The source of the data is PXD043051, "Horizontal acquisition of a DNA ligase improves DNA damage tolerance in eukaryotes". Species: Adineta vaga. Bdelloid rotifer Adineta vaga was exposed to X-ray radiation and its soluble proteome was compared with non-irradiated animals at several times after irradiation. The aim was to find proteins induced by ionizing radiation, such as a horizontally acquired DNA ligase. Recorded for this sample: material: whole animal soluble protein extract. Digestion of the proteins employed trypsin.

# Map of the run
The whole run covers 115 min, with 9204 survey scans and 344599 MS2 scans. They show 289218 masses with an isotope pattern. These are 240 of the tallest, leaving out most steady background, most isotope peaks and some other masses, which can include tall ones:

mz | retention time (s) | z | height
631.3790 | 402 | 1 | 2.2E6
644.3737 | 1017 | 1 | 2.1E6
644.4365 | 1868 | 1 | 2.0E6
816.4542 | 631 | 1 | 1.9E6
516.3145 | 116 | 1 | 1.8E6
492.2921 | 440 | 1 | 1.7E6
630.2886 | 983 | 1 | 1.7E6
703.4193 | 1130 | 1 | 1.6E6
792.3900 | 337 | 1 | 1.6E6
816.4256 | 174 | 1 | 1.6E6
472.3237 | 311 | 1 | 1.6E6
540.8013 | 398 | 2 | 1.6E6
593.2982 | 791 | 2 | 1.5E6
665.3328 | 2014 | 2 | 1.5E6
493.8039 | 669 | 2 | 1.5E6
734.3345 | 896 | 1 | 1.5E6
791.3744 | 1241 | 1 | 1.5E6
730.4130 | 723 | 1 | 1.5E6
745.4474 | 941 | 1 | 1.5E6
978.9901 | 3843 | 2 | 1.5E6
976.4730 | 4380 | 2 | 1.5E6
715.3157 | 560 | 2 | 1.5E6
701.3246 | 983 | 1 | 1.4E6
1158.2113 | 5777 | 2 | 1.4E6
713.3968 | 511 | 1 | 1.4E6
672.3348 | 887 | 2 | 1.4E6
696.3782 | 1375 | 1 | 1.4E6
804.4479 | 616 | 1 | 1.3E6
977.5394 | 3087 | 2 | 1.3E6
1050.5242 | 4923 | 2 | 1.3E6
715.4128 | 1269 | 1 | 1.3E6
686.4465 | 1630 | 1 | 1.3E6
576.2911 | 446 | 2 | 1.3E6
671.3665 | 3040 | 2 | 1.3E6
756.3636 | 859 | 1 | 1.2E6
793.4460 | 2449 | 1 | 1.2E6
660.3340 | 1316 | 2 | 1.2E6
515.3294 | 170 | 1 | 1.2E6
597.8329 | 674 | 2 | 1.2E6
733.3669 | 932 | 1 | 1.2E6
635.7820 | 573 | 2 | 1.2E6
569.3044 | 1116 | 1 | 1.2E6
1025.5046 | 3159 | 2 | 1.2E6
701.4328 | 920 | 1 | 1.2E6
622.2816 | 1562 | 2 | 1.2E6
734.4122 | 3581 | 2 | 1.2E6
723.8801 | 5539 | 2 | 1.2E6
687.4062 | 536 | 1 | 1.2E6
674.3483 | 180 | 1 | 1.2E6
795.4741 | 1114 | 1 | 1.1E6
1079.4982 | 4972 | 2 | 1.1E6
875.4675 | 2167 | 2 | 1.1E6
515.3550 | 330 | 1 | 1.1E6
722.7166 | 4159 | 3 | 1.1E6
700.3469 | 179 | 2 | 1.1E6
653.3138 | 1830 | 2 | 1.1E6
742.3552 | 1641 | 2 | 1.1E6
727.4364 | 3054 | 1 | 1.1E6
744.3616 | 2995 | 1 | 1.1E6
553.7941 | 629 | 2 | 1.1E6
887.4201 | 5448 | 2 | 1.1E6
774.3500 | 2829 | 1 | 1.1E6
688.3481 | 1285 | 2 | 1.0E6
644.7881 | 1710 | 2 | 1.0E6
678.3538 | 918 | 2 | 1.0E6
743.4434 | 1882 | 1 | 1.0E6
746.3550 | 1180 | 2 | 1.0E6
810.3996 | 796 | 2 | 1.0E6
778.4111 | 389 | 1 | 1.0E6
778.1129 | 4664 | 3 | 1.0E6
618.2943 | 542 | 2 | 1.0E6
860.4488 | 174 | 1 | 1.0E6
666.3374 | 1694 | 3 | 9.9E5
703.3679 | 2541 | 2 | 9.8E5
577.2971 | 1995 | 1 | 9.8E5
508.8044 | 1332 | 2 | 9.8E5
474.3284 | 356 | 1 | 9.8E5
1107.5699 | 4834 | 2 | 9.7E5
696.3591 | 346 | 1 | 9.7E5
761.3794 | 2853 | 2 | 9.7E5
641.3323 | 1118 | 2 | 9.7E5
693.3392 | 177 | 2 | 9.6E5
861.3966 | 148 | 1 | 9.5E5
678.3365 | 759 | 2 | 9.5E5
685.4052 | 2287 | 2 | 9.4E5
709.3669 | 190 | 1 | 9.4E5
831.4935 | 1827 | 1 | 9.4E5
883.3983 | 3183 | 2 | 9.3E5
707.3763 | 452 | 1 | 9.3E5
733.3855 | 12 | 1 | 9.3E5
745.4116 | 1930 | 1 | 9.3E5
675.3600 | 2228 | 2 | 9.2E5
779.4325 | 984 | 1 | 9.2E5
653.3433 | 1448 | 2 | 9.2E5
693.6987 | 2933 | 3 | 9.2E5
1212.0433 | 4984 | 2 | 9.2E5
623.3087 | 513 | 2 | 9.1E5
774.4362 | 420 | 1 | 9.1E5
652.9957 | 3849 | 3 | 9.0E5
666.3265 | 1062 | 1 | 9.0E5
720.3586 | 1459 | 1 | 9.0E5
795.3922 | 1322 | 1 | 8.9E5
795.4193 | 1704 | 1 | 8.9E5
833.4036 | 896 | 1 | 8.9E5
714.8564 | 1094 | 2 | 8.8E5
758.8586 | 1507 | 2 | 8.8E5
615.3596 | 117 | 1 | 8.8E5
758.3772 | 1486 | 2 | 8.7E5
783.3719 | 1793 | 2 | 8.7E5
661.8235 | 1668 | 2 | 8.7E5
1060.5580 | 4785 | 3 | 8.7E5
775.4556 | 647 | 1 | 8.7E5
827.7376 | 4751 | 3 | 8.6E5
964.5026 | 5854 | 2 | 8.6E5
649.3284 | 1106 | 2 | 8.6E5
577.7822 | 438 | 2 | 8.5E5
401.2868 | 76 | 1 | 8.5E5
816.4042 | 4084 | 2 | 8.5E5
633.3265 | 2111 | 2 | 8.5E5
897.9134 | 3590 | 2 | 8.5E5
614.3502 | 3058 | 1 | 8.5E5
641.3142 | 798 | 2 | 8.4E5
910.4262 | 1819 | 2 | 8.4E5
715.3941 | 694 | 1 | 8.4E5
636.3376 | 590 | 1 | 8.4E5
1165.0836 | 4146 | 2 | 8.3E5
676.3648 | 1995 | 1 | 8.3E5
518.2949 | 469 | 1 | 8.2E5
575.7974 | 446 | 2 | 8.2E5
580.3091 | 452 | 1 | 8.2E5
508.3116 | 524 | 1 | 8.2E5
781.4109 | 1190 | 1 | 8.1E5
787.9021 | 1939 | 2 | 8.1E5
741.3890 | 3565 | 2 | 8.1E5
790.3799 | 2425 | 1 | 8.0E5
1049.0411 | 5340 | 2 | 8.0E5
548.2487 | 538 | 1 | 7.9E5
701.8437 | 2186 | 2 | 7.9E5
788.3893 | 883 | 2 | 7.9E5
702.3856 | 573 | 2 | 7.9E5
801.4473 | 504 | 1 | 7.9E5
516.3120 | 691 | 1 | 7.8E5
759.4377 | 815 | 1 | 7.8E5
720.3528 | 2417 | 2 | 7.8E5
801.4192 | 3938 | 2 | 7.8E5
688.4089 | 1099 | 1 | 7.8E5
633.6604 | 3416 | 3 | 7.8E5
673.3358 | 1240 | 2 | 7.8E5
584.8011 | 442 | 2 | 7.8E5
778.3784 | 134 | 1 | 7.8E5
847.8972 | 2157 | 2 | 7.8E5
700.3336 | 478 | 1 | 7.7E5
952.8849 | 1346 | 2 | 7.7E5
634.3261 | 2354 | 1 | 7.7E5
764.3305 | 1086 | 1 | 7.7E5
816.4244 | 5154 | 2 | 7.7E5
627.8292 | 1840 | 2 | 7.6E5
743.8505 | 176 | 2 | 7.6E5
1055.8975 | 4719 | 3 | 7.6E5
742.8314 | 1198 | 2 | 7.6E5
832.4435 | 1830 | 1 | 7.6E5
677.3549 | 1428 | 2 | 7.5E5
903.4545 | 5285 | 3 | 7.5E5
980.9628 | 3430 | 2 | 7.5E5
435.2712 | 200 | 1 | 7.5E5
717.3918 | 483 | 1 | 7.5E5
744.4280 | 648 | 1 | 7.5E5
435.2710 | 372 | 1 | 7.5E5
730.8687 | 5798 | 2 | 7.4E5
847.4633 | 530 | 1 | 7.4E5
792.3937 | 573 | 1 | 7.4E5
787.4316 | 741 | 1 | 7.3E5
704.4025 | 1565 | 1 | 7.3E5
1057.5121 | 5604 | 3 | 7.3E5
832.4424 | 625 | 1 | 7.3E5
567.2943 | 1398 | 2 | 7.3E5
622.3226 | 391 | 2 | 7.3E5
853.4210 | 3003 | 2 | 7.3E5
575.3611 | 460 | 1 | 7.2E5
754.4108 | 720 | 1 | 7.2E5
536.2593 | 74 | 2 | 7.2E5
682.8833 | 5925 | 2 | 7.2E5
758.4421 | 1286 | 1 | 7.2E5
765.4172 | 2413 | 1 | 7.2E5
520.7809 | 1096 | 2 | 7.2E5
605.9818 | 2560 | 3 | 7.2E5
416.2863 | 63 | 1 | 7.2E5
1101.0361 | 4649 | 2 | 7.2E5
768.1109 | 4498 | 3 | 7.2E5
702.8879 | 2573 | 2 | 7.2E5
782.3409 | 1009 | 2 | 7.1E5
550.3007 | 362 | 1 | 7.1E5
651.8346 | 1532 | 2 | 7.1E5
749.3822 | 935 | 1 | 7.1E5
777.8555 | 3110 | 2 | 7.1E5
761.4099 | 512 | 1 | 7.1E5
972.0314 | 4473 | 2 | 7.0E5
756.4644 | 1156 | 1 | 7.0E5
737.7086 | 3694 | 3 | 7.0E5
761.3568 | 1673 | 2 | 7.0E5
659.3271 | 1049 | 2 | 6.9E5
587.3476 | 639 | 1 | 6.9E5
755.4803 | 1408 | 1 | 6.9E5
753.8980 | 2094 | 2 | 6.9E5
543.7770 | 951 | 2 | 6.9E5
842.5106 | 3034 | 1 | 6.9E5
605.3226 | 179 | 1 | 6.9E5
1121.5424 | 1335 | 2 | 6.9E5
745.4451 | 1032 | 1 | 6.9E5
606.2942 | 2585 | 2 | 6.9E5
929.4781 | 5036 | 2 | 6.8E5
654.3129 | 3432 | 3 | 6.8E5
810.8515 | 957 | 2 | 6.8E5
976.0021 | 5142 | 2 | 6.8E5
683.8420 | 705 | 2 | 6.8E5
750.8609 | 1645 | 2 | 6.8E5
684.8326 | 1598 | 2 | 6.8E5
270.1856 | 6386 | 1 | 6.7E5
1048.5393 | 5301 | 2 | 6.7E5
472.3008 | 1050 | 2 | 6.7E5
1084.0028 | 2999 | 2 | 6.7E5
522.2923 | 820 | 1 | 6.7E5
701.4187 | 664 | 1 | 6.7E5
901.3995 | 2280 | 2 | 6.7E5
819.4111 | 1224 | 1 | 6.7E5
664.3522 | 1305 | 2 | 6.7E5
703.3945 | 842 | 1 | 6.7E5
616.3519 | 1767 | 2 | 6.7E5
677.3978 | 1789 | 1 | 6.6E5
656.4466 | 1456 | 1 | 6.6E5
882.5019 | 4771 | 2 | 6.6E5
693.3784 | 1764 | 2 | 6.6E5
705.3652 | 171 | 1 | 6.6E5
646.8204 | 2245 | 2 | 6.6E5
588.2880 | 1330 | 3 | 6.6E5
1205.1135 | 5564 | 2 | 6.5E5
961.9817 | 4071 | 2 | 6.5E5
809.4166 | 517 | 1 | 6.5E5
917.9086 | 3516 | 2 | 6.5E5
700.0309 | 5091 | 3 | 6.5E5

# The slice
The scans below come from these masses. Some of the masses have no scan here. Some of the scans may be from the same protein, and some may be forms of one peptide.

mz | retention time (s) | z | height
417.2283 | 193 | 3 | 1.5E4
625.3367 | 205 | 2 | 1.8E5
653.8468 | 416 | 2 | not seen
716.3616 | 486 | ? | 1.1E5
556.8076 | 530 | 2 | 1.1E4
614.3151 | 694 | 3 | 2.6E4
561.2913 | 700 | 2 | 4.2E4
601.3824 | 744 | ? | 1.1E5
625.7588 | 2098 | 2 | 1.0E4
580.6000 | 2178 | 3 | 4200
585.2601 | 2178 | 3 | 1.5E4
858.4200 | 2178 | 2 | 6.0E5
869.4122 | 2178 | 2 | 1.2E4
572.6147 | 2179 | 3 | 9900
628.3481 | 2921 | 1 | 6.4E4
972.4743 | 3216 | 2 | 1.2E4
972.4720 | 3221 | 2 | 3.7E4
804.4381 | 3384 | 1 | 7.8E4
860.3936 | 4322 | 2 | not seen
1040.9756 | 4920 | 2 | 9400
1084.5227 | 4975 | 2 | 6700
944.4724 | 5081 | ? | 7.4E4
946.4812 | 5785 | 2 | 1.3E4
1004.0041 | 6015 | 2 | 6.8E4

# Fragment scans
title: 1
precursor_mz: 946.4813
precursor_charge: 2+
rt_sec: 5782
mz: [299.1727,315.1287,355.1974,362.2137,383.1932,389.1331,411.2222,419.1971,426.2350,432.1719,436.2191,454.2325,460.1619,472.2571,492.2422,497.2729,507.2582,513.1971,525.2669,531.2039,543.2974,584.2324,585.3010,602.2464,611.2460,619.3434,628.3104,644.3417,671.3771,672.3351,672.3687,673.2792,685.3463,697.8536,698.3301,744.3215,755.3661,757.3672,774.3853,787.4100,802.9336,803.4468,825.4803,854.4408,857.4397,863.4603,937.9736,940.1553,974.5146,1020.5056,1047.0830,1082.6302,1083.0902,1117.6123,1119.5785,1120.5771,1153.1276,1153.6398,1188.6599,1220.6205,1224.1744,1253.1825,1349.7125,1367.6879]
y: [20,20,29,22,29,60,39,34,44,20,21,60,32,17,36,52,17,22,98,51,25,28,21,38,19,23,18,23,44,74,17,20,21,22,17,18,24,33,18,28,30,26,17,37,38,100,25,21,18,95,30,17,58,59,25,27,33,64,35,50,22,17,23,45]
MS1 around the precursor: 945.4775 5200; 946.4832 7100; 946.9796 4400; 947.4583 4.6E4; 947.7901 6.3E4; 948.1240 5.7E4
Peptide: GPVEAAFTVYADFLTYK
Reliability: secure
Could also be: n/a
Fragment assignments: [(355.1974, "a4"), (383.1932, "b4"), (411.2222, "y3"), (426.2350, "a5"), (436.2191, "b5-H2O"), (454.2325, "b5"), (497.2729, "a6"), (507.2582, "b6-H2O"), (525.2669, "b6"), (644.3417, "a7"), (671.3771, "y5"), (672.3351, "b7"), (755.3661, "b8-H2O"), (854.4408, "b9-H2O"), (857.4397, "y7"), (937.9736, "prec-NH3²⁺"), (1020.5056, "y8"), (1119.5785, "y9"), (1120.5771, "y9+i"), (1220.6205, "y10"), (1367.6879, "y11")]

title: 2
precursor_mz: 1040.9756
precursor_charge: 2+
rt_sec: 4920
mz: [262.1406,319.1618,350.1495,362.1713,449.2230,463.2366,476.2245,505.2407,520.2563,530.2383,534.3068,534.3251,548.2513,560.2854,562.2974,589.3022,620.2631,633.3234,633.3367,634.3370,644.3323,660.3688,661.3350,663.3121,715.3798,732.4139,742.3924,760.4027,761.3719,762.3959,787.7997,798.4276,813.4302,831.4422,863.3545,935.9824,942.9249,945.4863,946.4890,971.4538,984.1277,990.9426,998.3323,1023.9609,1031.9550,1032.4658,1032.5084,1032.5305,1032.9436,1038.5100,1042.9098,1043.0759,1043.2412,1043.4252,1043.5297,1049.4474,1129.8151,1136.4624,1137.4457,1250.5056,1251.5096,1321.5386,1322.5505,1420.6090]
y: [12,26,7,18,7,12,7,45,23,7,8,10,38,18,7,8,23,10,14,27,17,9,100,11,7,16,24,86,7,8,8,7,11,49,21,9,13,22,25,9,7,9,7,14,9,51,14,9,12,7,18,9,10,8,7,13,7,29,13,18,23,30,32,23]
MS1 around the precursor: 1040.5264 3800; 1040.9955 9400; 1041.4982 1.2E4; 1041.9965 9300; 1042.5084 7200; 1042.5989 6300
Peptide: TPYWLVANSWNEDWGDK
Reliability: secure
Could also be: n/a
Fragment assignments: [(262.1406, "y2"), (319.1618, "y3"), (350.1495, "internal YW"), (362.1713, "b3"), (463.2366, "internal YWL"), (505.2407, "y4"), (520.2563, "a4"), (530.2383, "b4-H2O"), (548.2513, "b4"), (560.2854, "internal PYWL"), (620.2631, "y5"), (633.3367, "a5"), (661.3350, "b5"), (742.3924, "b6-H2O"), (760.4027, "b6"), (813.4302, "b7-H2O"), (831.4422, "b7"), (863.3545, "y7"), (945.4863, "b8"), (946.4890, "b8+i"), (1032.4658, "prec-NH3²⁺"), (1032.5084, "b9"), (1136.4624, "y9"), (1250.5056, "y10"), (1251.5096, "y10+i"), (1321.5386, "y11"), (1322.5505, "y11+i"), (1420.6090, "y12")]

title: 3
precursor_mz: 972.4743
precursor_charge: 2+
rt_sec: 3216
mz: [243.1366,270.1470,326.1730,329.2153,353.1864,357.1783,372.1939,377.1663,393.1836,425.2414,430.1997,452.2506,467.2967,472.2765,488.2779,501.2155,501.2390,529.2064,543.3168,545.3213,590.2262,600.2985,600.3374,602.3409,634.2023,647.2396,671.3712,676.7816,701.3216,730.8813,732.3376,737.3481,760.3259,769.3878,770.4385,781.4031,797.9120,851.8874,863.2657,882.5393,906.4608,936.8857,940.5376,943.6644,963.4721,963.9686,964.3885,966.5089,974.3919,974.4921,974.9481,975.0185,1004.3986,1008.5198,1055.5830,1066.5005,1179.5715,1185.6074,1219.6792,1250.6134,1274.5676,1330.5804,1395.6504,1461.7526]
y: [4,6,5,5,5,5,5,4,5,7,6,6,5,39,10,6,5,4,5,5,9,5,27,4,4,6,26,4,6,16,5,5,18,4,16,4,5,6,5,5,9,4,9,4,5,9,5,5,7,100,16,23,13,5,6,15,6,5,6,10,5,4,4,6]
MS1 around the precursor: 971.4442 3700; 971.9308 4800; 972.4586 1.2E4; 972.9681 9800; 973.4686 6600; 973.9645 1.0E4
Peptide: GKDEC[Carbamidomethyl]GIEDGIVAGAPKLN[Deamidated]
Reliability: probable
Could also be: n/a
Fragment assignments: [(430.1997, "b4"), (472.2765, "y4"), (543.3168, "y5"), (590.2262, "b5"), (600.3374, "y6"), (647.2396, "b6"), (671.3712, "y7"), (701.3216, "b14²⁺"), (732.3376, "a7"), (760.3259, "b7"), (770.4385, "y8"), (940.5376, "y10"), (963.4721, "prec-H2O²⁺"), (963.9686, "prec-NH3²⁺"), (1004.3986, "b9"), (1055.5830, "y11")]

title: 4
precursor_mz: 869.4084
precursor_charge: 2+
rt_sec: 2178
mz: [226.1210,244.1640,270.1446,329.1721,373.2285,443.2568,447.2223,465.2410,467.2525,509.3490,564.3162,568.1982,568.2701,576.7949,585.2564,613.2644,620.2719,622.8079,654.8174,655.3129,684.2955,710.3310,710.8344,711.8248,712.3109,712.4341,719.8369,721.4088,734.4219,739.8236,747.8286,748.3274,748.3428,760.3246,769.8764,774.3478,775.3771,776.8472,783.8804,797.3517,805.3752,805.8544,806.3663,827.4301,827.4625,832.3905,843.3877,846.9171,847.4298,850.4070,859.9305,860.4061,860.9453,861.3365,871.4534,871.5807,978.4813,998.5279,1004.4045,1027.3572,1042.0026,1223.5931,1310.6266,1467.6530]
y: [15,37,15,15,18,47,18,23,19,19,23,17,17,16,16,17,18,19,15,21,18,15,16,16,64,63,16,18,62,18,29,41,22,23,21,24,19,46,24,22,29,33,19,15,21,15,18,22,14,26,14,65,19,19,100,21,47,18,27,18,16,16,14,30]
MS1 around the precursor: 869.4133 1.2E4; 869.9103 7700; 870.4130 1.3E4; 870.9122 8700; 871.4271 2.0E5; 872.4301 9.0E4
Peptide: unknown

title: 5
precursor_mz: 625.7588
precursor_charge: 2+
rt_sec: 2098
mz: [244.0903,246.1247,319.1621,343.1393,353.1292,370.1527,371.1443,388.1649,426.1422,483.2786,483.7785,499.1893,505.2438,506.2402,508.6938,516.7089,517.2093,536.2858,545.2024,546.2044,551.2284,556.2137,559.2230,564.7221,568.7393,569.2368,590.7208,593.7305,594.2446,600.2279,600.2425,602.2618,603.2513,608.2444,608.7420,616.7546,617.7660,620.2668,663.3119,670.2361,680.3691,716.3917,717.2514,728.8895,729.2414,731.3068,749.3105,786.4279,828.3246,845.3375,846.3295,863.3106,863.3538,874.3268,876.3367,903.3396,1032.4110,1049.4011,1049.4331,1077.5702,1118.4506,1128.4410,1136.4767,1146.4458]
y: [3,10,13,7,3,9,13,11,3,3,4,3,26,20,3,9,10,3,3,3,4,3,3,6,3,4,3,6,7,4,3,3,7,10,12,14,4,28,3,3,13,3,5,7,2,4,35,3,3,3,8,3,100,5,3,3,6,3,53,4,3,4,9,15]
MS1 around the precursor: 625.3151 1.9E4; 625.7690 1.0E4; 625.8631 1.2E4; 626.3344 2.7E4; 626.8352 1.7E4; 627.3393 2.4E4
Compared with scan 2, the neutral mass is about 830.43 Da lighter. Recurring here: that scan's y3, y4, y5, y7 and y9.
Peptide: NSWNEDWGDK
Reliability: secure
Could also be: n/a
Fragment assignments: [(319.1621, "y3"), (370.1527, "b3-H2O"), (388.1649, "b3"), (505.2438, "y4"), (516.7089, "y8-NH3²⁺"), (517.2093, "internal SWNE"), (545.2024, "internal WNED"), (568.7393, "y9²⁺"), (569.2368, "y9²⁺+i"), (602.2618, "y5-H2O"), (603.2513, "y5-NH3"), (616.7546, "prec-H2O²⁺"), (620.2668, "y5"), (729.2414, "b6-NH3"), (731.3068, "y6-H2O"), (749.3105, "y6"), (845.3375, "y7-H2O"), (846.3295, "y7-NH3"), (863.3538, "y7"), (1032.4110, "y8-NH3"), (1049.4331, "y8"), (1118.4506, "y9-H2O"), (1136.4767, "y9")]

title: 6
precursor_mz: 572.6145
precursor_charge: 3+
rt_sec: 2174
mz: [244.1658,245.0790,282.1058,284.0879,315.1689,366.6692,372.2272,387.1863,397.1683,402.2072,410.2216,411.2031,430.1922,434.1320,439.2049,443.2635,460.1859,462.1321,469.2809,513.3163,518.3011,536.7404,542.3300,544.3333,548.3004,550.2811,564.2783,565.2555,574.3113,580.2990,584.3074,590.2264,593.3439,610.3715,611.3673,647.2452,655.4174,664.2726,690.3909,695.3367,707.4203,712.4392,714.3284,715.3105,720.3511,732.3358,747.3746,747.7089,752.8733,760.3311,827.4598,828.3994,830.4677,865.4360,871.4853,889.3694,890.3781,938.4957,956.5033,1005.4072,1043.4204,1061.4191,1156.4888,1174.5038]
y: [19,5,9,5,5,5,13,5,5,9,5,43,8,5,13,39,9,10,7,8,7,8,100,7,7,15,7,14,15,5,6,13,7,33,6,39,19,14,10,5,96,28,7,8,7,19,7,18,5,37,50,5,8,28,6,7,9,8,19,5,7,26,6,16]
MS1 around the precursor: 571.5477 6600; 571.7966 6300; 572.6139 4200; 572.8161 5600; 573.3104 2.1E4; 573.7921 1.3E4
Against scan 3, this peptide measures about 228.11 Da lighter. Recurring here: scan 3's b4, b5, b6 and b7. Shifted by that mass: scan 3's y4 to 244.1658 (y2 here), y6 to 372.2272 (y4 here), y7 to 443.2635 (y5 here), y8 to 542.3300 (y6 here), y10 to 712.4392 (y8 here).
Peptide: GKDEC[Carbamidomethyl]GIEDGIVAGAPK
Reliability: secure
Could also be: n/a
Fragment assignments: [(244.1658, "y2"), (245.0790, "internal DE"), (372.2272, "y4"), (430.1922, "b4"), (443.2635, "y5"), (460.1859, "internal EC[Carbamidomethyl]GI"), (462.1321, "internal DEC[Carbamidomethyl]G"), (542.3300, "y6"), (590.2264, "b5"), (647.2452, "b6"), (655.4174, "y7"), (712.4392, "y8"), (732.3358, "a7"), (760.3311, "b7"), (827.4598, "y9"), (889.3694, "b8"), (938.4957, "y10-H2O"), (956.5033, "y10"), (1043.4204, "b10-H2O"), (1061.4191, "b10"), (1156.4888, "b11-H2O"), (1174.5038, "b11")]

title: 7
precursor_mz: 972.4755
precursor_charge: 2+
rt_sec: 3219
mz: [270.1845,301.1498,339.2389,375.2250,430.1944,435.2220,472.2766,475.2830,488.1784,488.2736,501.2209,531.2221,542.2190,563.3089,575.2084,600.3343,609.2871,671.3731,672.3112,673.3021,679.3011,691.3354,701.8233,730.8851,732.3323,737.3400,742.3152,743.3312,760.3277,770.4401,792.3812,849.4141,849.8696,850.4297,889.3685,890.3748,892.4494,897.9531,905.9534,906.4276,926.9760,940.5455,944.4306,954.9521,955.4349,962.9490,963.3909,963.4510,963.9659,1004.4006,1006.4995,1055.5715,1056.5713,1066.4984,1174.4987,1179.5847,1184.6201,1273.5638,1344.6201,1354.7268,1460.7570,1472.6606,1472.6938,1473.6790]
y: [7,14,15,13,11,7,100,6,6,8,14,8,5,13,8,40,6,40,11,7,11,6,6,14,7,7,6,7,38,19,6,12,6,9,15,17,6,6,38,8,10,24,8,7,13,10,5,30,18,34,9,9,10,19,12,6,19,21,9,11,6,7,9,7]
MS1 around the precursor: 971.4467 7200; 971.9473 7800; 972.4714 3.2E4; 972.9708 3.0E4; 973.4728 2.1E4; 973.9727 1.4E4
The same precursor as scan 3 and at about the same time. Recurring here: that scan's b7, b9, y4, y6, y7, y8, y10 and y11.
Peptide: GKDEC[Carbamidomethyl]GIEDGIVAGAPKLN[Deamidated]
Reliability: secure
Could also be: n/a
Fragment assignments: [(301.1498, "b3"), (339.2389, "internal PKL"), (375.2250, "y3"), (430.1944, "b4"), (472.2766, "y4"), (531.2221, "b10²⁺"), (600.3343, "y6"), (671.3731, "y7"), (732.3323, "a7"), (742.3152, "b7-H2O"), (760.3277, "b7"), (770.4401, "y8"), (849.4141, "b17²⁺"), (889.3685, "b8"), (890.3748, "b8+i"), (905.9534, "b18²⁺"), (940.5455, "y10"), (963.4510, "prec-H2O²⁺"), (963.9659, "prec-NH3²⁺"), (1004.4006, "b9"), (1055.5715, "y11"), (1056.5713, "y11+i"), (1174.4987, "b11"), (1184.6201, "y12"), (1273.5638, "b12"), (1344.6201, "b13"), (1354.7268, "y14"), (1472.6606, "b15")]

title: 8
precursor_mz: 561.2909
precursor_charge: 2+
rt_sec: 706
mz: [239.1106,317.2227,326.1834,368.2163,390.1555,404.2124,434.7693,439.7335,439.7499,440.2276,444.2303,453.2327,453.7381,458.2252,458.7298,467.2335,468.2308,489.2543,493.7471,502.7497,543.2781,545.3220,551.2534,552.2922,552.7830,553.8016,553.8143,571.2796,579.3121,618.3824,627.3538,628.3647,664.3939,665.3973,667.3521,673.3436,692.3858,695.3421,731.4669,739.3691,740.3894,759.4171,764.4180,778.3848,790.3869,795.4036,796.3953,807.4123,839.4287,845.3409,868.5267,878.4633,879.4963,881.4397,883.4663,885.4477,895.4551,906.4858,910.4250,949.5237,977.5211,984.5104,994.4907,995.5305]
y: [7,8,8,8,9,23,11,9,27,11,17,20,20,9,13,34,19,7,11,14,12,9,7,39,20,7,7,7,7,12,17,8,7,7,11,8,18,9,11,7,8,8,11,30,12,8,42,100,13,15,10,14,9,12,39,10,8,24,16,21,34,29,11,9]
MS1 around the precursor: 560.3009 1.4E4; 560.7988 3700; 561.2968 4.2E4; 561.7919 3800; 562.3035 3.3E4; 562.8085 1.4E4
Peptide: HTSGSVLGGHAV
Reliability: secure
Could also be: n/a
Fragment assignments: [(239.1106, "b2"), (326.1834, "y3"), (440.2276, "y5"), (458.2252, "b10-H2O²⁺"), (467.2335, "b10²⁺"), (493.7471, "b11-H2O²⁺"), (502.7497, "b11²⁺"), (551.2534, "b6-H2O"), (552.2922, "prec-H2O²⁺"), (552.7830, "prec-NH3²⁺"), (739.3691, "b8"), (778.3848, "b9-H2O"), (796.3953, "b9"), (883.4663, "y10"), (984.5104, "y11")]

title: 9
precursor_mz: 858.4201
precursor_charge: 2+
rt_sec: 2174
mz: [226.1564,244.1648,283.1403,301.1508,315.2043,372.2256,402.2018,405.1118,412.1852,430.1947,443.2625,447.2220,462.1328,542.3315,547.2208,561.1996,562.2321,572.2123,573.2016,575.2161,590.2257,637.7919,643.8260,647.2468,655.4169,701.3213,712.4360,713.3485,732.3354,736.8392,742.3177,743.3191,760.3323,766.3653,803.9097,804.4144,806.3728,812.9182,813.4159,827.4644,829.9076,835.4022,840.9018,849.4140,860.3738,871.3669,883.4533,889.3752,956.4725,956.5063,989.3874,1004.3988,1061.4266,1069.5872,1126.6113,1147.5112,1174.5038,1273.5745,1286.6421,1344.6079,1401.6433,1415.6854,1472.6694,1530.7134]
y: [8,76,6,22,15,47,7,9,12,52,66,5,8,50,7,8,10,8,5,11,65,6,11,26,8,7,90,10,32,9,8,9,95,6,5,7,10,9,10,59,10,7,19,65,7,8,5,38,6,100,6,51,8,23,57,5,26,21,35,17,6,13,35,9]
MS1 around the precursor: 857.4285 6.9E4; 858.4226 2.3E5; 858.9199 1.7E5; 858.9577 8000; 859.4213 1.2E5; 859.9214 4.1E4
Same neutral mass as scan 6, at another charge and at about the same time. The peaks in common include that scan's y2, y4, y5, y6, y7, y8, y9 and y10.
Peptide: GKDEC[Carbamidomethyl]GIEDGIVAGAPK
Reliability: secure
Could also be: n/a
Fragment assignments: [(226.1564, "y2-H2O"), (244.1648, "y2"), (283.1403, "b3-H2O"), (301.1508, "b3"), (315.2043, "y3"), (372.2256, "y4"), (402.2018, "a4"), (412.1852, "b4-H2O"), (430.1947, "b4"), (443.2625, "y5"), (462.1328, "internal DEC[Carbamidomethyl]G"), (542.3315, "y6"), (562.2321, "a5"), (572.2123, "b5-H2O"), (573.2016, "b5-NH3"), (590.2257, "b5"), (643.8260, "y13²⁺"), (647.2468, "b6"), (655.4169, "y7"), (701.3213, "b14²⁺"), (712.4360, "y8"), (732.3354, "a7"), (736.8392, "b15²⁺"), (742.3177, "b7-H2O"), (760.3323, "b7"), (827.4644, "y9"), (829.9076, "y16²⁺"), (849.4140, "prec-H2O²⁺"), (871.3669, "b8-H2O"), (889.3752, "b8"), (956.5063, "y10"), (1004.3988, "b9"), (1061.4266, "b10"), (1069.5872, "y11"), (1126.6113, "y12"), (1174.5038, "b11"), (1273.5745, "b12"), (1286.6421, "y13"), (1344.6079, "b13"), (1401.6433, "b14"), (1415.6854, "y14"), (1472.6694, "b15"), (1530.7134, "y15")]

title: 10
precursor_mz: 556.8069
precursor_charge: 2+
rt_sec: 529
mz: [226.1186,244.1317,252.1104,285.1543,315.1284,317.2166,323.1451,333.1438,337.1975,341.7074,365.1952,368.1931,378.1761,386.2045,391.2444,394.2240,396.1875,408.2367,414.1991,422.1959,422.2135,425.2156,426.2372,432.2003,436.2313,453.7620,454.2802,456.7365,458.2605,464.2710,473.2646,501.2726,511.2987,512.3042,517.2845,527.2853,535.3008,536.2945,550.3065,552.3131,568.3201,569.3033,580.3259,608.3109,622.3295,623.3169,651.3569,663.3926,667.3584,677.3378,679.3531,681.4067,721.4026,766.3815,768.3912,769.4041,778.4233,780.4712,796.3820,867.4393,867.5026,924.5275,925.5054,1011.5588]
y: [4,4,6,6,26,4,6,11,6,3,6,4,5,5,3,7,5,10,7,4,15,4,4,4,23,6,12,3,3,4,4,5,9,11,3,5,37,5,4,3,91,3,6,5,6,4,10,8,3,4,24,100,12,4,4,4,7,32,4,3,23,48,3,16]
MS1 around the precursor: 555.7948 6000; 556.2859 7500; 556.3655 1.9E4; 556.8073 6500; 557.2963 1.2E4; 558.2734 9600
Peptide: TSGSVLGGHAVK
Reliability: secure
Could also be: n/a
Fragment assignments: [(252.1104, "internal GGH"), (315.1284, "b4-H2O"), (317.2166, "y3"), (323.1451, "internal GGHA"), (333.1438, "b4"), (365.1952, "internal LGGH"), (414.1991, "b5-H2O"), (425.2156, "b10-H2O²⁺"), (432.2003, "b5"), (453.7620, "y10-H2O²⁺"), (454.2802, "y4"), (511.2987, "y5"), (527.2853, "b6-H2O"), (568.3201, "y6"), (681.4067, "y7"), (780.4712, "y8"), (796.3820, "b9"), (867.4393, "b10"), (867.5026, "y9"), (924.5275, "y10"), (1011.5588, "y11")]

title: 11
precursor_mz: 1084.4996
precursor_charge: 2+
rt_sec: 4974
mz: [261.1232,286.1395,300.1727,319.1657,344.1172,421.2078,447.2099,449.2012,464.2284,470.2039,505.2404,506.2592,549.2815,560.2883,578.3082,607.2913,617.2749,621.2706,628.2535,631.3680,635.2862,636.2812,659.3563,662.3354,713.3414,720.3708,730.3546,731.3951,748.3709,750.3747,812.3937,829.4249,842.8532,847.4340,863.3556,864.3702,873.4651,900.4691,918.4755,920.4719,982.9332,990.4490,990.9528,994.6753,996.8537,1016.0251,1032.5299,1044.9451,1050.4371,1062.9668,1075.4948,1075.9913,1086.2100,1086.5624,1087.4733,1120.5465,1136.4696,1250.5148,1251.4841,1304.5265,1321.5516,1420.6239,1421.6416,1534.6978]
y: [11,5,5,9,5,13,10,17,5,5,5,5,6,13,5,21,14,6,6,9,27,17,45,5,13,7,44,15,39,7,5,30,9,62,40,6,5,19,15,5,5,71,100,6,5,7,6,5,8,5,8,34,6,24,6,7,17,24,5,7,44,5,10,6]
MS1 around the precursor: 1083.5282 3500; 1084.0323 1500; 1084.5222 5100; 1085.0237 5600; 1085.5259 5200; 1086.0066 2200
Compared with scan 2, this peptide measures about 87.05 Da heavier. Recurring here: that scan's y3, y4, y7, y9, y10, y11 and y12. Moved by the same mass: that scan's b4 to 635.2862 (b5 here), b5 to 748.3709 (b6 here), b6 to 847.4340 (b7 here), b7 to 918.4755 (b8 here), b8 to 1032.5299 (b9 here).
Peptide: STPYWLVANSWNEDWGDK
Reliability: secure
Could also be: n/a
Fragment assignments: [(261.1232, "internal PY"), (286.1395, "b3"), (300.1727, "internal WL"), (319.1657, "y3"), (421.2078, "a4"), (449.2012, "b4"), (505.2404, "y4"), (560.2883, "internal PYWL"), (607.2913, "a5"), (617.2749, "b5-H2O"), (635.2862, "b5"), (659.3563, "internal PYWLV"), (720.3708, "a6"), (730.3546, "b6-H2O"), (748.3709, "b6"), (829.4249, "b7-H2O"), (847.4340, "b7"), (863.3556, "y7"), (900.4691, "b8-H2O"), (918.4755, "b8"), (990.4490, "y16²⁺"), (990.9528, "y16²⁺+i"), (1032.5299, "b9"), (1075.4948, "prec-H2O²⁺"), (1075.9913, "prec-NH3²⁺"), (1136.4696, "y9"), (1250.5148, "y10"), (1304.5265, "y11-NH3"), (1321.5516, "y11"), (1420.6239, "y12")]

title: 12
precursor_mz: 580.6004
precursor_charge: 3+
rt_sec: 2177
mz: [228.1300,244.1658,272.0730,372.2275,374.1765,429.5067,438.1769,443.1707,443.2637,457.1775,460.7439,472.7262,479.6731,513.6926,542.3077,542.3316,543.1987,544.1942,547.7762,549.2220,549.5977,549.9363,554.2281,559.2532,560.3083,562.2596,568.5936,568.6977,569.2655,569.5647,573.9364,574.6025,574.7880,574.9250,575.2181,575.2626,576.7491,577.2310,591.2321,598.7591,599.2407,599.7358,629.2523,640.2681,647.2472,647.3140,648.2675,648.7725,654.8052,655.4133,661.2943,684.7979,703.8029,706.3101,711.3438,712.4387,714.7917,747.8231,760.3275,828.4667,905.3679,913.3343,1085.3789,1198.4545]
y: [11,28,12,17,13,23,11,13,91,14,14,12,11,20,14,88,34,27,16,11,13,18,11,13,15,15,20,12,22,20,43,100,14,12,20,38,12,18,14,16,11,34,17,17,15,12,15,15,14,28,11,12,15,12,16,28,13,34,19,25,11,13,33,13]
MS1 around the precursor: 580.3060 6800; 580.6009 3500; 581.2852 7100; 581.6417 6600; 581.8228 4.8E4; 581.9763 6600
Compared with scan 9, this peptide measures about 23.95 Da heavier. Shared peaks include scan 9's b6, b7, y2, y4, y5, y6, y7 and y8. Shifted by that mass: that scan's b8 to 913.3343, b10 to 1085.3789, b11 to 1198.4545.
Peptide: GKDEC[Carbamidomethyl]GIEDGIVAGAPK and an aluminium ion in place of three protons (+23.958 Da), position not fixed by the fragments
Reliability: probable
Could also be: n/a
Fragment assignments: [(244.1658, "y2"), (372.2275, "y4"), (443.2637, "y5"), (457.1775, "b8²⁺"), (542.3316, "y6"), (543.1987, "b10²⁺"), (574.6025, "prec-H2O³⁺"), (574.9250, "prec-NH3³⁺"), (591.2321, "b11-NH3²⁺"), (599.7358, "b11²⁺"), (640.2681, "b12-H2O²⁺"), (647.2472, "b6"), (655.4133, "y7"), (684.7979, "b13²⁺"), (712.4387, "y8"), (760.3275, "b7"), (913.3343, "b8"), (1085.3789, "b10"), (1198.4545, "b11")]

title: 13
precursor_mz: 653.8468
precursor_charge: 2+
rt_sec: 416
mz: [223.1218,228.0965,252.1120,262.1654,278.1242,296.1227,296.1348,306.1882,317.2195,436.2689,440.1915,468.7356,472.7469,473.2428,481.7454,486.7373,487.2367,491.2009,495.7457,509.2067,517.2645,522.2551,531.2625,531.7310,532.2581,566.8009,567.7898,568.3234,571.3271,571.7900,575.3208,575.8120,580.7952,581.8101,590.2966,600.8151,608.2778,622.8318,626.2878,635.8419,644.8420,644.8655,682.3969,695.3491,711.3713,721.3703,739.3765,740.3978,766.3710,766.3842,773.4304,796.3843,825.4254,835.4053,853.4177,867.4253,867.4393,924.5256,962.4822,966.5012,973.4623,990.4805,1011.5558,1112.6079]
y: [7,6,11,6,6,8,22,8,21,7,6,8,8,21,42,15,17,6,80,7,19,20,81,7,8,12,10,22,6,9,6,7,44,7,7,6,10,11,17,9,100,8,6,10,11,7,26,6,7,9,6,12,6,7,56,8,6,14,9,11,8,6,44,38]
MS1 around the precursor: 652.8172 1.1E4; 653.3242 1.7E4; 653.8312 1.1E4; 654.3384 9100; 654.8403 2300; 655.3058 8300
Relative to scan 10, the neutral mass is about 194.08 Da heavier. Recurring here: scan 10's y3, y6, y10 and y11. Moved by the same mass: that scan's b5 to 626.2878 (b6 here), b9 to 990.4805 (b10 here).
Peptide: H[Carbamidomethyl]TSGSVLGGHAVK
Reliability: probable
Could also be: [Carbamidomethyl]-HTSGSVLGGHAVK (outside chance)
The peaks do not settle the modification site.
Fragment assignments for the leading candidate: [(252.1120, "internal GGH"), (278.1242, "b2-H2O"), (296.1348, "b2"), (317.2195, "y3"), (436.2689, "y4-H2O"), (440.1915, "b4"), (486.7373, "b10-H2O²⁺"), (487.2367, "b10-H2O²⁺+i"), (495.7457, "b10²⁺"), (509.2067, "b5-H2O"), (522.2551, "b11-H2O²⁺"), (531.2625, "b11²⁺"), (568.3234, "y6"), (571.7900, "b12-H2O²⁺"), (580.7952, "b12²⁺"), (608.2778, "b6-H2O"), (626.2878, "b6"), (644.8420, "prec-H2O²⁺"), (721.3703, "b7-H2O"), (739.3765, "b7"), (796.3843, "b8"), (825.4254, "a9"), (835.4053, "b9-H2O"), (853.4177, "b9"), (924.5256, "y10"), (962.4822, "a10"), (990.4805, "b10"), (1011.5558, "y11"), (1112.6079, "y12")]

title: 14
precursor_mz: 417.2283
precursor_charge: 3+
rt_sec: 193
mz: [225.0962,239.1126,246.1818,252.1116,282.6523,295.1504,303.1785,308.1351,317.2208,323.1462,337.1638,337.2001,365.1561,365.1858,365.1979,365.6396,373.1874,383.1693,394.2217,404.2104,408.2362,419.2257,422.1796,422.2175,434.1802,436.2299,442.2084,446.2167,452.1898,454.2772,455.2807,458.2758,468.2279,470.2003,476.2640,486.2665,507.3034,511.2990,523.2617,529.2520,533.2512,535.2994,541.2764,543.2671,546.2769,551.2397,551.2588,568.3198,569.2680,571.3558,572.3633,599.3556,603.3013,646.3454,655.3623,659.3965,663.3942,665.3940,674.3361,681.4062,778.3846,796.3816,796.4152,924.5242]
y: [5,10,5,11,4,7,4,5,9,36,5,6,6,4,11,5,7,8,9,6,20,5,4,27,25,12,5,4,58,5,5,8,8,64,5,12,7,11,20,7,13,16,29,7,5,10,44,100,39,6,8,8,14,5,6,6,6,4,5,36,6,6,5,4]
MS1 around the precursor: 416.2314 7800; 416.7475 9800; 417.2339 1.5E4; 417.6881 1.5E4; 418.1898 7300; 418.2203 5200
Compared with scan 13, the neutral mass is about 57.02 Da lighter. Recurring here: scan 13's y3, y6 and y10. Shifted by that mass: that scan's b2 to 239.1126, b4 to 383.1693, b6 to 569.2680.
Peptide: HTSGSVLGGHAVK
Reliability: secure
Could also be: n/a
Fragment assignments: [(239.1126, "b2"), (246.1818, "y2"), (252.1116, "internal GGH"), (308.1351, "b3-H2O"), (317.2208, "y3"), (323.1462, "internal GGHA"), (365.1561, "b4-H2O"), (383.1693, "b4"), (452.1898, "b5-H2O"), (454.2772, "y4"), (470.2003, "b5"), (511.2990, "y5"), (541.2764, "a6"), (551.2588, "b6-H2O"), (568.3198, "y6"), (569.2680, "b6"), (681.4062, "y7"), (778.3846, "b9-H2O"), (924.5242, "y10")]

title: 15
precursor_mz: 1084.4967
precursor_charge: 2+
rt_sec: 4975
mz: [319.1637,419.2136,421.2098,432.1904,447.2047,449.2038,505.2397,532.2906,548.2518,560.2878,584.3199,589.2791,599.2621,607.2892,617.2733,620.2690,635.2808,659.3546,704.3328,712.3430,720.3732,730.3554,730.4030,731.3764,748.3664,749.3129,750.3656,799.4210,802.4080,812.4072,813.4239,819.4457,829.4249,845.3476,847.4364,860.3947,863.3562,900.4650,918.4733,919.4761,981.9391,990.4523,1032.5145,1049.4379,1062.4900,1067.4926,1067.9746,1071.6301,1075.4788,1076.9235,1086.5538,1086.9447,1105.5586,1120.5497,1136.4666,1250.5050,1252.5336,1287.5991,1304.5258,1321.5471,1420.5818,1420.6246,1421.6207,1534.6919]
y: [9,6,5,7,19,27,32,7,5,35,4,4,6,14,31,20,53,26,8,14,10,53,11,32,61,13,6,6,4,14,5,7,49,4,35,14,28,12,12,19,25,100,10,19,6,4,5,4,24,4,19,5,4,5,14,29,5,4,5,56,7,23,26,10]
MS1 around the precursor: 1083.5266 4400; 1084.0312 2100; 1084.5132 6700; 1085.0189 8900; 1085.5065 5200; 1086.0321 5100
The same precursor as scan 11 and at about the same time. Shared peaks include that scan's y3, y4, y7, y9, y10, y11, y12 and y16²⁺.
Peptide: STPYWLVANSWNEDWGDK
Reliability: secure
Could also be: n/a
Fragment assignments: [(319.1637, "y3"), (421.2098, "a4"), (447.2047, "internal PYW"), (449.2038, "b4"), (505.2397, "y4"), (548.2518, "internal TPYW"), (560.2878, "internal PYWL"), (607.2892, "a5"), (617.2733, "b5-H2O"), (620.2690, "y5"), (635.2808, "b5"), (659.3546, "internal PYWLV"), (720.3732, "a6"), (730.3554, "b6-H2O"), (748.3664, "b6"), (749.3129, "y6"), (819.4457, "a7"), (829.4249, "b7-H2O"), (845.3476, "y7-H2O"), (847.4364, "b7"), (860.3947, "y14²⁺"), (863.3562, "y7"), (900.4650, "b8-H2O"), (918.4733, "b8"), (981.9391, "y16-NH3²⁺"), (990.4523, "y16²⁺"), (1032.5145, "b9"), (1049.4379, "y8"), (1075.4788, "prec-H2O²⁺"), (1136.4666, "y9"), (1250.5050, "y10"), (1304.5258, "y11-NH3"), (1321.5471, "y11"), (1420.6246, "y12"), (1421.6207, "y12+i")]

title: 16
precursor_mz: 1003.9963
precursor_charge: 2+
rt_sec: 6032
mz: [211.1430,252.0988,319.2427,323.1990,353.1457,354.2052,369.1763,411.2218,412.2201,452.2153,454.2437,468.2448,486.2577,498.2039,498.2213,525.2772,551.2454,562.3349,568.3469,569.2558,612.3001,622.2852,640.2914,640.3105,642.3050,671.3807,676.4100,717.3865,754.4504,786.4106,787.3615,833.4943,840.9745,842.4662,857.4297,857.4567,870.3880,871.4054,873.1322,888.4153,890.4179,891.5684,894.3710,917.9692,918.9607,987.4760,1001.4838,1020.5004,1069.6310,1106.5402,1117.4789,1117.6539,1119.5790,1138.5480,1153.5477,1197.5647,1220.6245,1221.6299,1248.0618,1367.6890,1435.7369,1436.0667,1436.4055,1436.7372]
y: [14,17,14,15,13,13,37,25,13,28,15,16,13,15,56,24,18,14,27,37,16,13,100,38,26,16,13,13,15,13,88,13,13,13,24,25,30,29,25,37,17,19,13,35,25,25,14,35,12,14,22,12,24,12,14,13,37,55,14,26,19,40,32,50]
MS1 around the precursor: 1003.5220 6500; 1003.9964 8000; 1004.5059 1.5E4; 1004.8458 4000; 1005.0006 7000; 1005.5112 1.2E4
Against scan 1, the neutral mass is about 115.03 Da heavier. Shared peaks include scan 1's y3, y5, y7, y8, y9, y10 and y11. Moved by the same mass: scan 1's b4 to 498.2213 (b5 here), b5 to 569.2558 (b6 here), b6 to 640.2914 (b7 here), b7 to 787.3615 (b8 here).
Peptide: N[Deamidated]GPVEAAFTVYADFLTYK
Reliability: secure
Could also be: n/a
Fragment assignments: [(252.0988, "b3-H2O"), (369.1763, "b4"), (411.2218, "y3"), (468.2448, "internal PVEAA"), (498.2213, "b5"), (551.2454, "b6-H2O"), (569.2558, "b6"), (612.3001, "a7"), (622.2852, "b7-H2O"), (640.2914, "b7"), (671.3807, "y5"), (786.4106, "y6"), (787.3615, "b8"), (857.4297, "y7"), (870.3880, "b9-H2O"), (888.4153, "b9"), (917.9692, "y16²⁺"), (987.4760, "b10"), (1020.5004, "y8"), (1119.5790, "y9"), (1220.6245, "y10"), (1221.6299, "y10+i"), (1367.6890, "y11")]

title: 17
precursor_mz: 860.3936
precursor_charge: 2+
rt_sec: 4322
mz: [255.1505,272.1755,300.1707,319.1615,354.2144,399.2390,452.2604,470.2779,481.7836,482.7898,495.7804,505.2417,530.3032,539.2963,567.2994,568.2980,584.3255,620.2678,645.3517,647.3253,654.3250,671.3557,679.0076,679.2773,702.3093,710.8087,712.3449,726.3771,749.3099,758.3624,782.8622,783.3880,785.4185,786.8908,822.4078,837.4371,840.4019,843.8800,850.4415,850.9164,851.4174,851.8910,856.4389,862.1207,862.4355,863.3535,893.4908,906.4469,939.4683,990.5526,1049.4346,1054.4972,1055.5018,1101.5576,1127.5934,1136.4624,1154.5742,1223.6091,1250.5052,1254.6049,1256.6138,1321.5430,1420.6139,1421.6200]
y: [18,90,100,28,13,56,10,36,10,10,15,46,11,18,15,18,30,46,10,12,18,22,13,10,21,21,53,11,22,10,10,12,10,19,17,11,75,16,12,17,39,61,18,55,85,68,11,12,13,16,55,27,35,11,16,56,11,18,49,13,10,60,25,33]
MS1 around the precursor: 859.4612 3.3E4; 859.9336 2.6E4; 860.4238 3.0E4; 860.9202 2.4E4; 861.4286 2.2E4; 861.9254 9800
Relative to scan 2, this peptide measures about 361.16 Da lighter. Recurring here: scan 2's y3, y4, y5, y7, y9, y10, y11 and y12. Shifted by that mass: that scan's b5 to 300.1707 (b2 here), b6 to 399.2390 (b3 here), b7 to 470.2779 (b4 here), b8 to 584.3255 (b5 here), b9 to 671.3557 (b6 here).
Peptide: WLVANSWNEDWGDK
Reliability: secure
Could also be: n/a
Fragment assignments: [(272.1755, "a2"), (300.1707, "b2"), (319.1615, "y3"), (399.2390, "b3"), (452.2604, "b4-H2O"), (470.2779, "b4"), (505.2417, "y4"), (567.2994, "b5-NH3"), (584.3255, "b5"), (620.2678, "y5"), (654.3250, "b6-NH3"), (671.3557, "b6"), (710.8087, "y12²⁺"), (749.3099, "y6"), (840.4019, "b7-NH3"), (863.3535, "y7"), (1049.4346, "y8"), (1136.4624, "y9"), (1250.5052, "y10"), (1321.5430, "y11"), (1420.6139, "y12"), (1421.6200, "y12+i")]

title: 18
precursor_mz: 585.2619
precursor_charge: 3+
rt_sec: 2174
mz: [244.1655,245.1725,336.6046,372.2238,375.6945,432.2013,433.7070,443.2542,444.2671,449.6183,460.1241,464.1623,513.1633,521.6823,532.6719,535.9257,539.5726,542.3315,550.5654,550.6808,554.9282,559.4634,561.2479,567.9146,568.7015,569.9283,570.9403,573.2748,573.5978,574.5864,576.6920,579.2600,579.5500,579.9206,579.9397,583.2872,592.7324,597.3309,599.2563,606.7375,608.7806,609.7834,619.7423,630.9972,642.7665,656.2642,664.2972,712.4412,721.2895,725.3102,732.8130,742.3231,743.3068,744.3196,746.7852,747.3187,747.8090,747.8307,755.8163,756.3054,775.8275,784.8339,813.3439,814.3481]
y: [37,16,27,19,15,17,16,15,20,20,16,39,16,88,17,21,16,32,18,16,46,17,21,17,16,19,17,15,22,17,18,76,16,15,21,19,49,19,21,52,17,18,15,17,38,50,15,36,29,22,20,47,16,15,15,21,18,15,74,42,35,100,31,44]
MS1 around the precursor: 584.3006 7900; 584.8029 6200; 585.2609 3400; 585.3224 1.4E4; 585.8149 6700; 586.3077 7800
Peptide: GKDEC[Carbamidomethyl]GIEDGIVAGAPK, carrying a calcium ion in place of two protons (+37.947 Da) at an undetermined site
Reliability: uncertain
Could also be: n/a
Fragment assignments: [(244.1655, "y2"), (372.2238, "y4"), (443.2542, "y5"), (464.1623, "b8²⁺"), (513.1633, "b9-NH3²⁺"), (521.6823, "b9²⁺"), (542.3315, "y6"), (579.2600, "prec-H2O³⁺"), (606.7375, "b11²⁺"), (656.2642, "b12²⁺"), (712.4412, "y8"), (742.3231, "b7-H2O"), (743.3068, "b7-NH3"), (755.8163, "b15²⁺"), (775.8275, "y15-H2O²⁺"), (784.8339, "y15²⁺")]

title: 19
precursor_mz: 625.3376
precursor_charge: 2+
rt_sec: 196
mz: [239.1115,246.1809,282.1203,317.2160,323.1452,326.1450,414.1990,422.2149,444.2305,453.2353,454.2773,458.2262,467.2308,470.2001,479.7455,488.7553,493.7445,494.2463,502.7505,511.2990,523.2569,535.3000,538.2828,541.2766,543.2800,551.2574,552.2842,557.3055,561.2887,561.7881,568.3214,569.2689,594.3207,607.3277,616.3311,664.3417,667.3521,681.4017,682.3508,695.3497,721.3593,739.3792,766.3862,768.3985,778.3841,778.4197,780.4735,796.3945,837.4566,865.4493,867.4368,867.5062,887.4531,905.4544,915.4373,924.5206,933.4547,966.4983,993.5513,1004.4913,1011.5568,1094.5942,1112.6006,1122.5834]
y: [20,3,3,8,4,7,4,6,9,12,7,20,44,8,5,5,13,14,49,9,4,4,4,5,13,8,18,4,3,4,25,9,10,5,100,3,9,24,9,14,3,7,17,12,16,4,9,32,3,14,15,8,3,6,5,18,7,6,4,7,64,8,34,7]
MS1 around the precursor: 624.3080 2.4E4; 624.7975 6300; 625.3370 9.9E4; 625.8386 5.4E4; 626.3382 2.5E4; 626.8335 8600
The same neutral mass as scan 14, at another charge and at about the same time. Recurring here: that scan's b6, y2, y3, y4, y5, y6, y7 and y10.
Peptide: HTSGSVLGGHAVK
Reliability: secure
Could also be: n/a
Fragment assignments: [(239.1115, "b2"), (246.1809, "y2"), (317.2160, "y3"), (323.1452, "internal GGHA"), (326.1450, "b3"), (454.2773, "y4"), (458.2262, "b10-H2O²⁺"), (467.2308, "b10²⁺"), (470.2001, "b5"), (493.7445, "b11-H2O²⁺"), (494.2463, "b11-H2O²⁺+i"), (502.7505, "b11²⁺"), (511.2990, "y5"), (541.2766, "a6"), (543.2800, "b12-H2O²⁺"), (551.2574, "b6-H2O"), (552.2842, "b12²⁺"), (568.3214, "y6"), (569.2689, "b6"), (616.3311, "prec-H2O²⁺"), (664.3417, "b7-H2O"), (681.4017, "y7"), (682.3508, "b7"), (721.3593, "b8-H2O"), (739.3792, "b8"), (768.3985, "a9"), (778.3841, "b9-H2O"), (780.4735, "y8"), (796.3945, "b9"), (867.5062, "y9"), (905.4544, "a10"), (915.4373, "b10-H2O"), (924.5206, "y10"), (933.4547, "b10"), (993.5513, "y11-H2O"), (1004.4913, "b11"), (1011.5568, "y11"), (1094.5942, "y12-H2O"), (1112.6006, "y12")]

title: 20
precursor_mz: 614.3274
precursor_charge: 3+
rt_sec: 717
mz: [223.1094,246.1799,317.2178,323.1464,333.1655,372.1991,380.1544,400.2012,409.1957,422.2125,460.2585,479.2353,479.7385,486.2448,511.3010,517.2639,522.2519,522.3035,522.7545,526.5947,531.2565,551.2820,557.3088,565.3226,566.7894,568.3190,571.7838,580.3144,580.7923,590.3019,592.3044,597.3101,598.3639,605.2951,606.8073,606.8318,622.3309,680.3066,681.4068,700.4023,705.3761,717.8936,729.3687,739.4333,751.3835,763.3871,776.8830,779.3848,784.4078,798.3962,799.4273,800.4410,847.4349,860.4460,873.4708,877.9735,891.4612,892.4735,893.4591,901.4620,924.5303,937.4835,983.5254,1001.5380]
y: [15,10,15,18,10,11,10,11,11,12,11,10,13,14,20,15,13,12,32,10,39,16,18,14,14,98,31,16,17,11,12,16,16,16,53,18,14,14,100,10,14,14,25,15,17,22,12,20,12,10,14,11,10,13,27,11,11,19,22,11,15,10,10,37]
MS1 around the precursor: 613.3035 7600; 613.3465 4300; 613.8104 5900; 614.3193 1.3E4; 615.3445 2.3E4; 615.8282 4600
Compared with scan 13, the neutral mass is about 534.28 Da heavier. Shared peaks include scan 13's y3, y6 and y10. Shifted by that mass, divided by the ion's charge: that scan's b11²⁺ to 798.3962 (b16²⁺ here).
Peptide: SGVYK[Carbamidomethyl]HTSGSVLGGHAVK
Reliability: uncertain
Could also be: SGVYKH[Carbamidomethyl]TSGSVLGGHAVK (outside chance)
The peaks do not settle the modification site.
Fragment assignments for the leading candidate: [(246.1799, "y2"), (317.2178, "y3"), (323.1464, "internal GGHA"), (486.2448, "internal YK[Carbamidomethyl]H"), (511.3010, "y5"), (522.2519, "b10-H2O²⁺"), (531.2565, "b10²⁺"), (568.3190, "y6"), (571.7838, "b11-H2O²⁺"), (580.7923, "b11²⁺"), (592.3044, "b5"), (681.4068, "y7"), (717.8936, "y14²⁺"), (729.3687, "b6"), (798.3962, "b16²⁺"), (799.4273, "y15²⁺"), (924.5303, "y10")]

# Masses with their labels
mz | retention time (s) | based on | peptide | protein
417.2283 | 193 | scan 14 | HTSGSVLGGHAVK | Cathepsin B-like cysteine proteinase (A0A814LY31)
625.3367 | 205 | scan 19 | HTSGSVLGGHAVK | Cathepsin B-like cysteine proteinase (A0A814LY31)
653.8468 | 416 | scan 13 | H[Carbamidomethyl]TSGSVLGGHAVK (site uncertain) | Cathepsin B-like cysteine proteinase (A0A814LY31)
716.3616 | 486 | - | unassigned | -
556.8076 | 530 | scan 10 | TSGSVLGGHAVK | Cathepsin B-like cysteine proteinase (A0A814LY31)
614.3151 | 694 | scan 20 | SGVYK[Carbamidomethyl]HTSGSVLGGHAVK (uncertain) | Cathepsin B-like cysteine proteinase (A0A814LY31), if the peptide is right
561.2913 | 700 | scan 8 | HTSGSVLGGHAV | Cathepsin B-like cysteine proteinase (A0A814LY31)
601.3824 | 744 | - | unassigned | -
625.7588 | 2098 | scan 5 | NSWNEDWGDK | Cathepsin B-like cysteine proteinase (A0A814LY31)
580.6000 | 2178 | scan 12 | GKDEC[Carbamidomethyl]GIEDGIVAGAPK + an aluminium ion in place of three protons (+23.958 Da) (site open) | Cathepsin B-like cysteine proteinase (A0A814LY31)
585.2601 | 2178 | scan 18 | GKDEC[Carbamidomethyl]GIEDGIVAGAPK plus a calcium ion in place of two protons (+37.947 Da), site not determined (only a guess) | Cathepsin B-like cysteine proteinase (A0A814LY31), if the peptide is right
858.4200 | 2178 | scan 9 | GKDEC[Carbamidomethyl]GIEDGIVAGAPK | Cathepsin B-like cysteine proteinase (A0A814LY31)
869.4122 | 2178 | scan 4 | unassigned | -
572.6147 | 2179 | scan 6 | GKDEC[Carbamidomethyl]GIEDGIVAGAPK | Cathepsin B-like cysteine proteinase (A0A814LY31)
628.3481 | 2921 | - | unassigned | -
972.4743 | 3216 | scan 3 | GKDEC[Carbamidomethyl]GIEDGIVAGAPKLN[Deamidated] | Cathepsin B-like cysteine proteinase (A0A814LY31)
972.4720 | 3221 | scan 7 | GKDEC[Carbamidomethyl]GIEDGIVAGAPKLN[Deamidated] | Cathepsin B-like cysteine proteinase (A0A814LY31)
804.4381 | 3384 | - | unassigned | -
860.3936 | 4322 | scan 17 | WLVANSWNEDWGDK | Cathepsin B-like cysteine proteinase (A0A814LY31)
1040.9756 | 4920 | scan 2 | TPYWLVANSWNEDWGDK | Cathepsin B-like cysteine proteinase (A0A814LY31)
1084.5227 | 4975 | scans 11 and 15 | STPYWLVANSWNEDWGDK | Cathepsin B-like cysteine proteinase (A0A814LY31)
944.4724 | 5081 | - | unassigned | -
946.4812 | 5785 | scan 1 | GPVEAAFTVYADFLTYK | Cathepsin B-like cysteine proteinase (A0A814LY31)
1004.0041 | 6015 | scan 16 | N[Deamidated]GPVEAAFTVYADFLTYK | Cathepsin B-like cysteine proteinase (A0A814LY31)

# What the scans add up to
- Scans 1, 2, 3, 5, 6, 7, 8, 9, 10, 11, 12, 13, 14, 15, 16, 17 and 19: 11 peptides of Cathepsin B-like cysteine proteinase (EDS130_LOCUS18350, A0A814LY31, Adineta ricciae). These scans cover residues 249-266, 272-284, 293-310 and 318-336 of its 336 residues. Scans 18 and 20 may belong here too.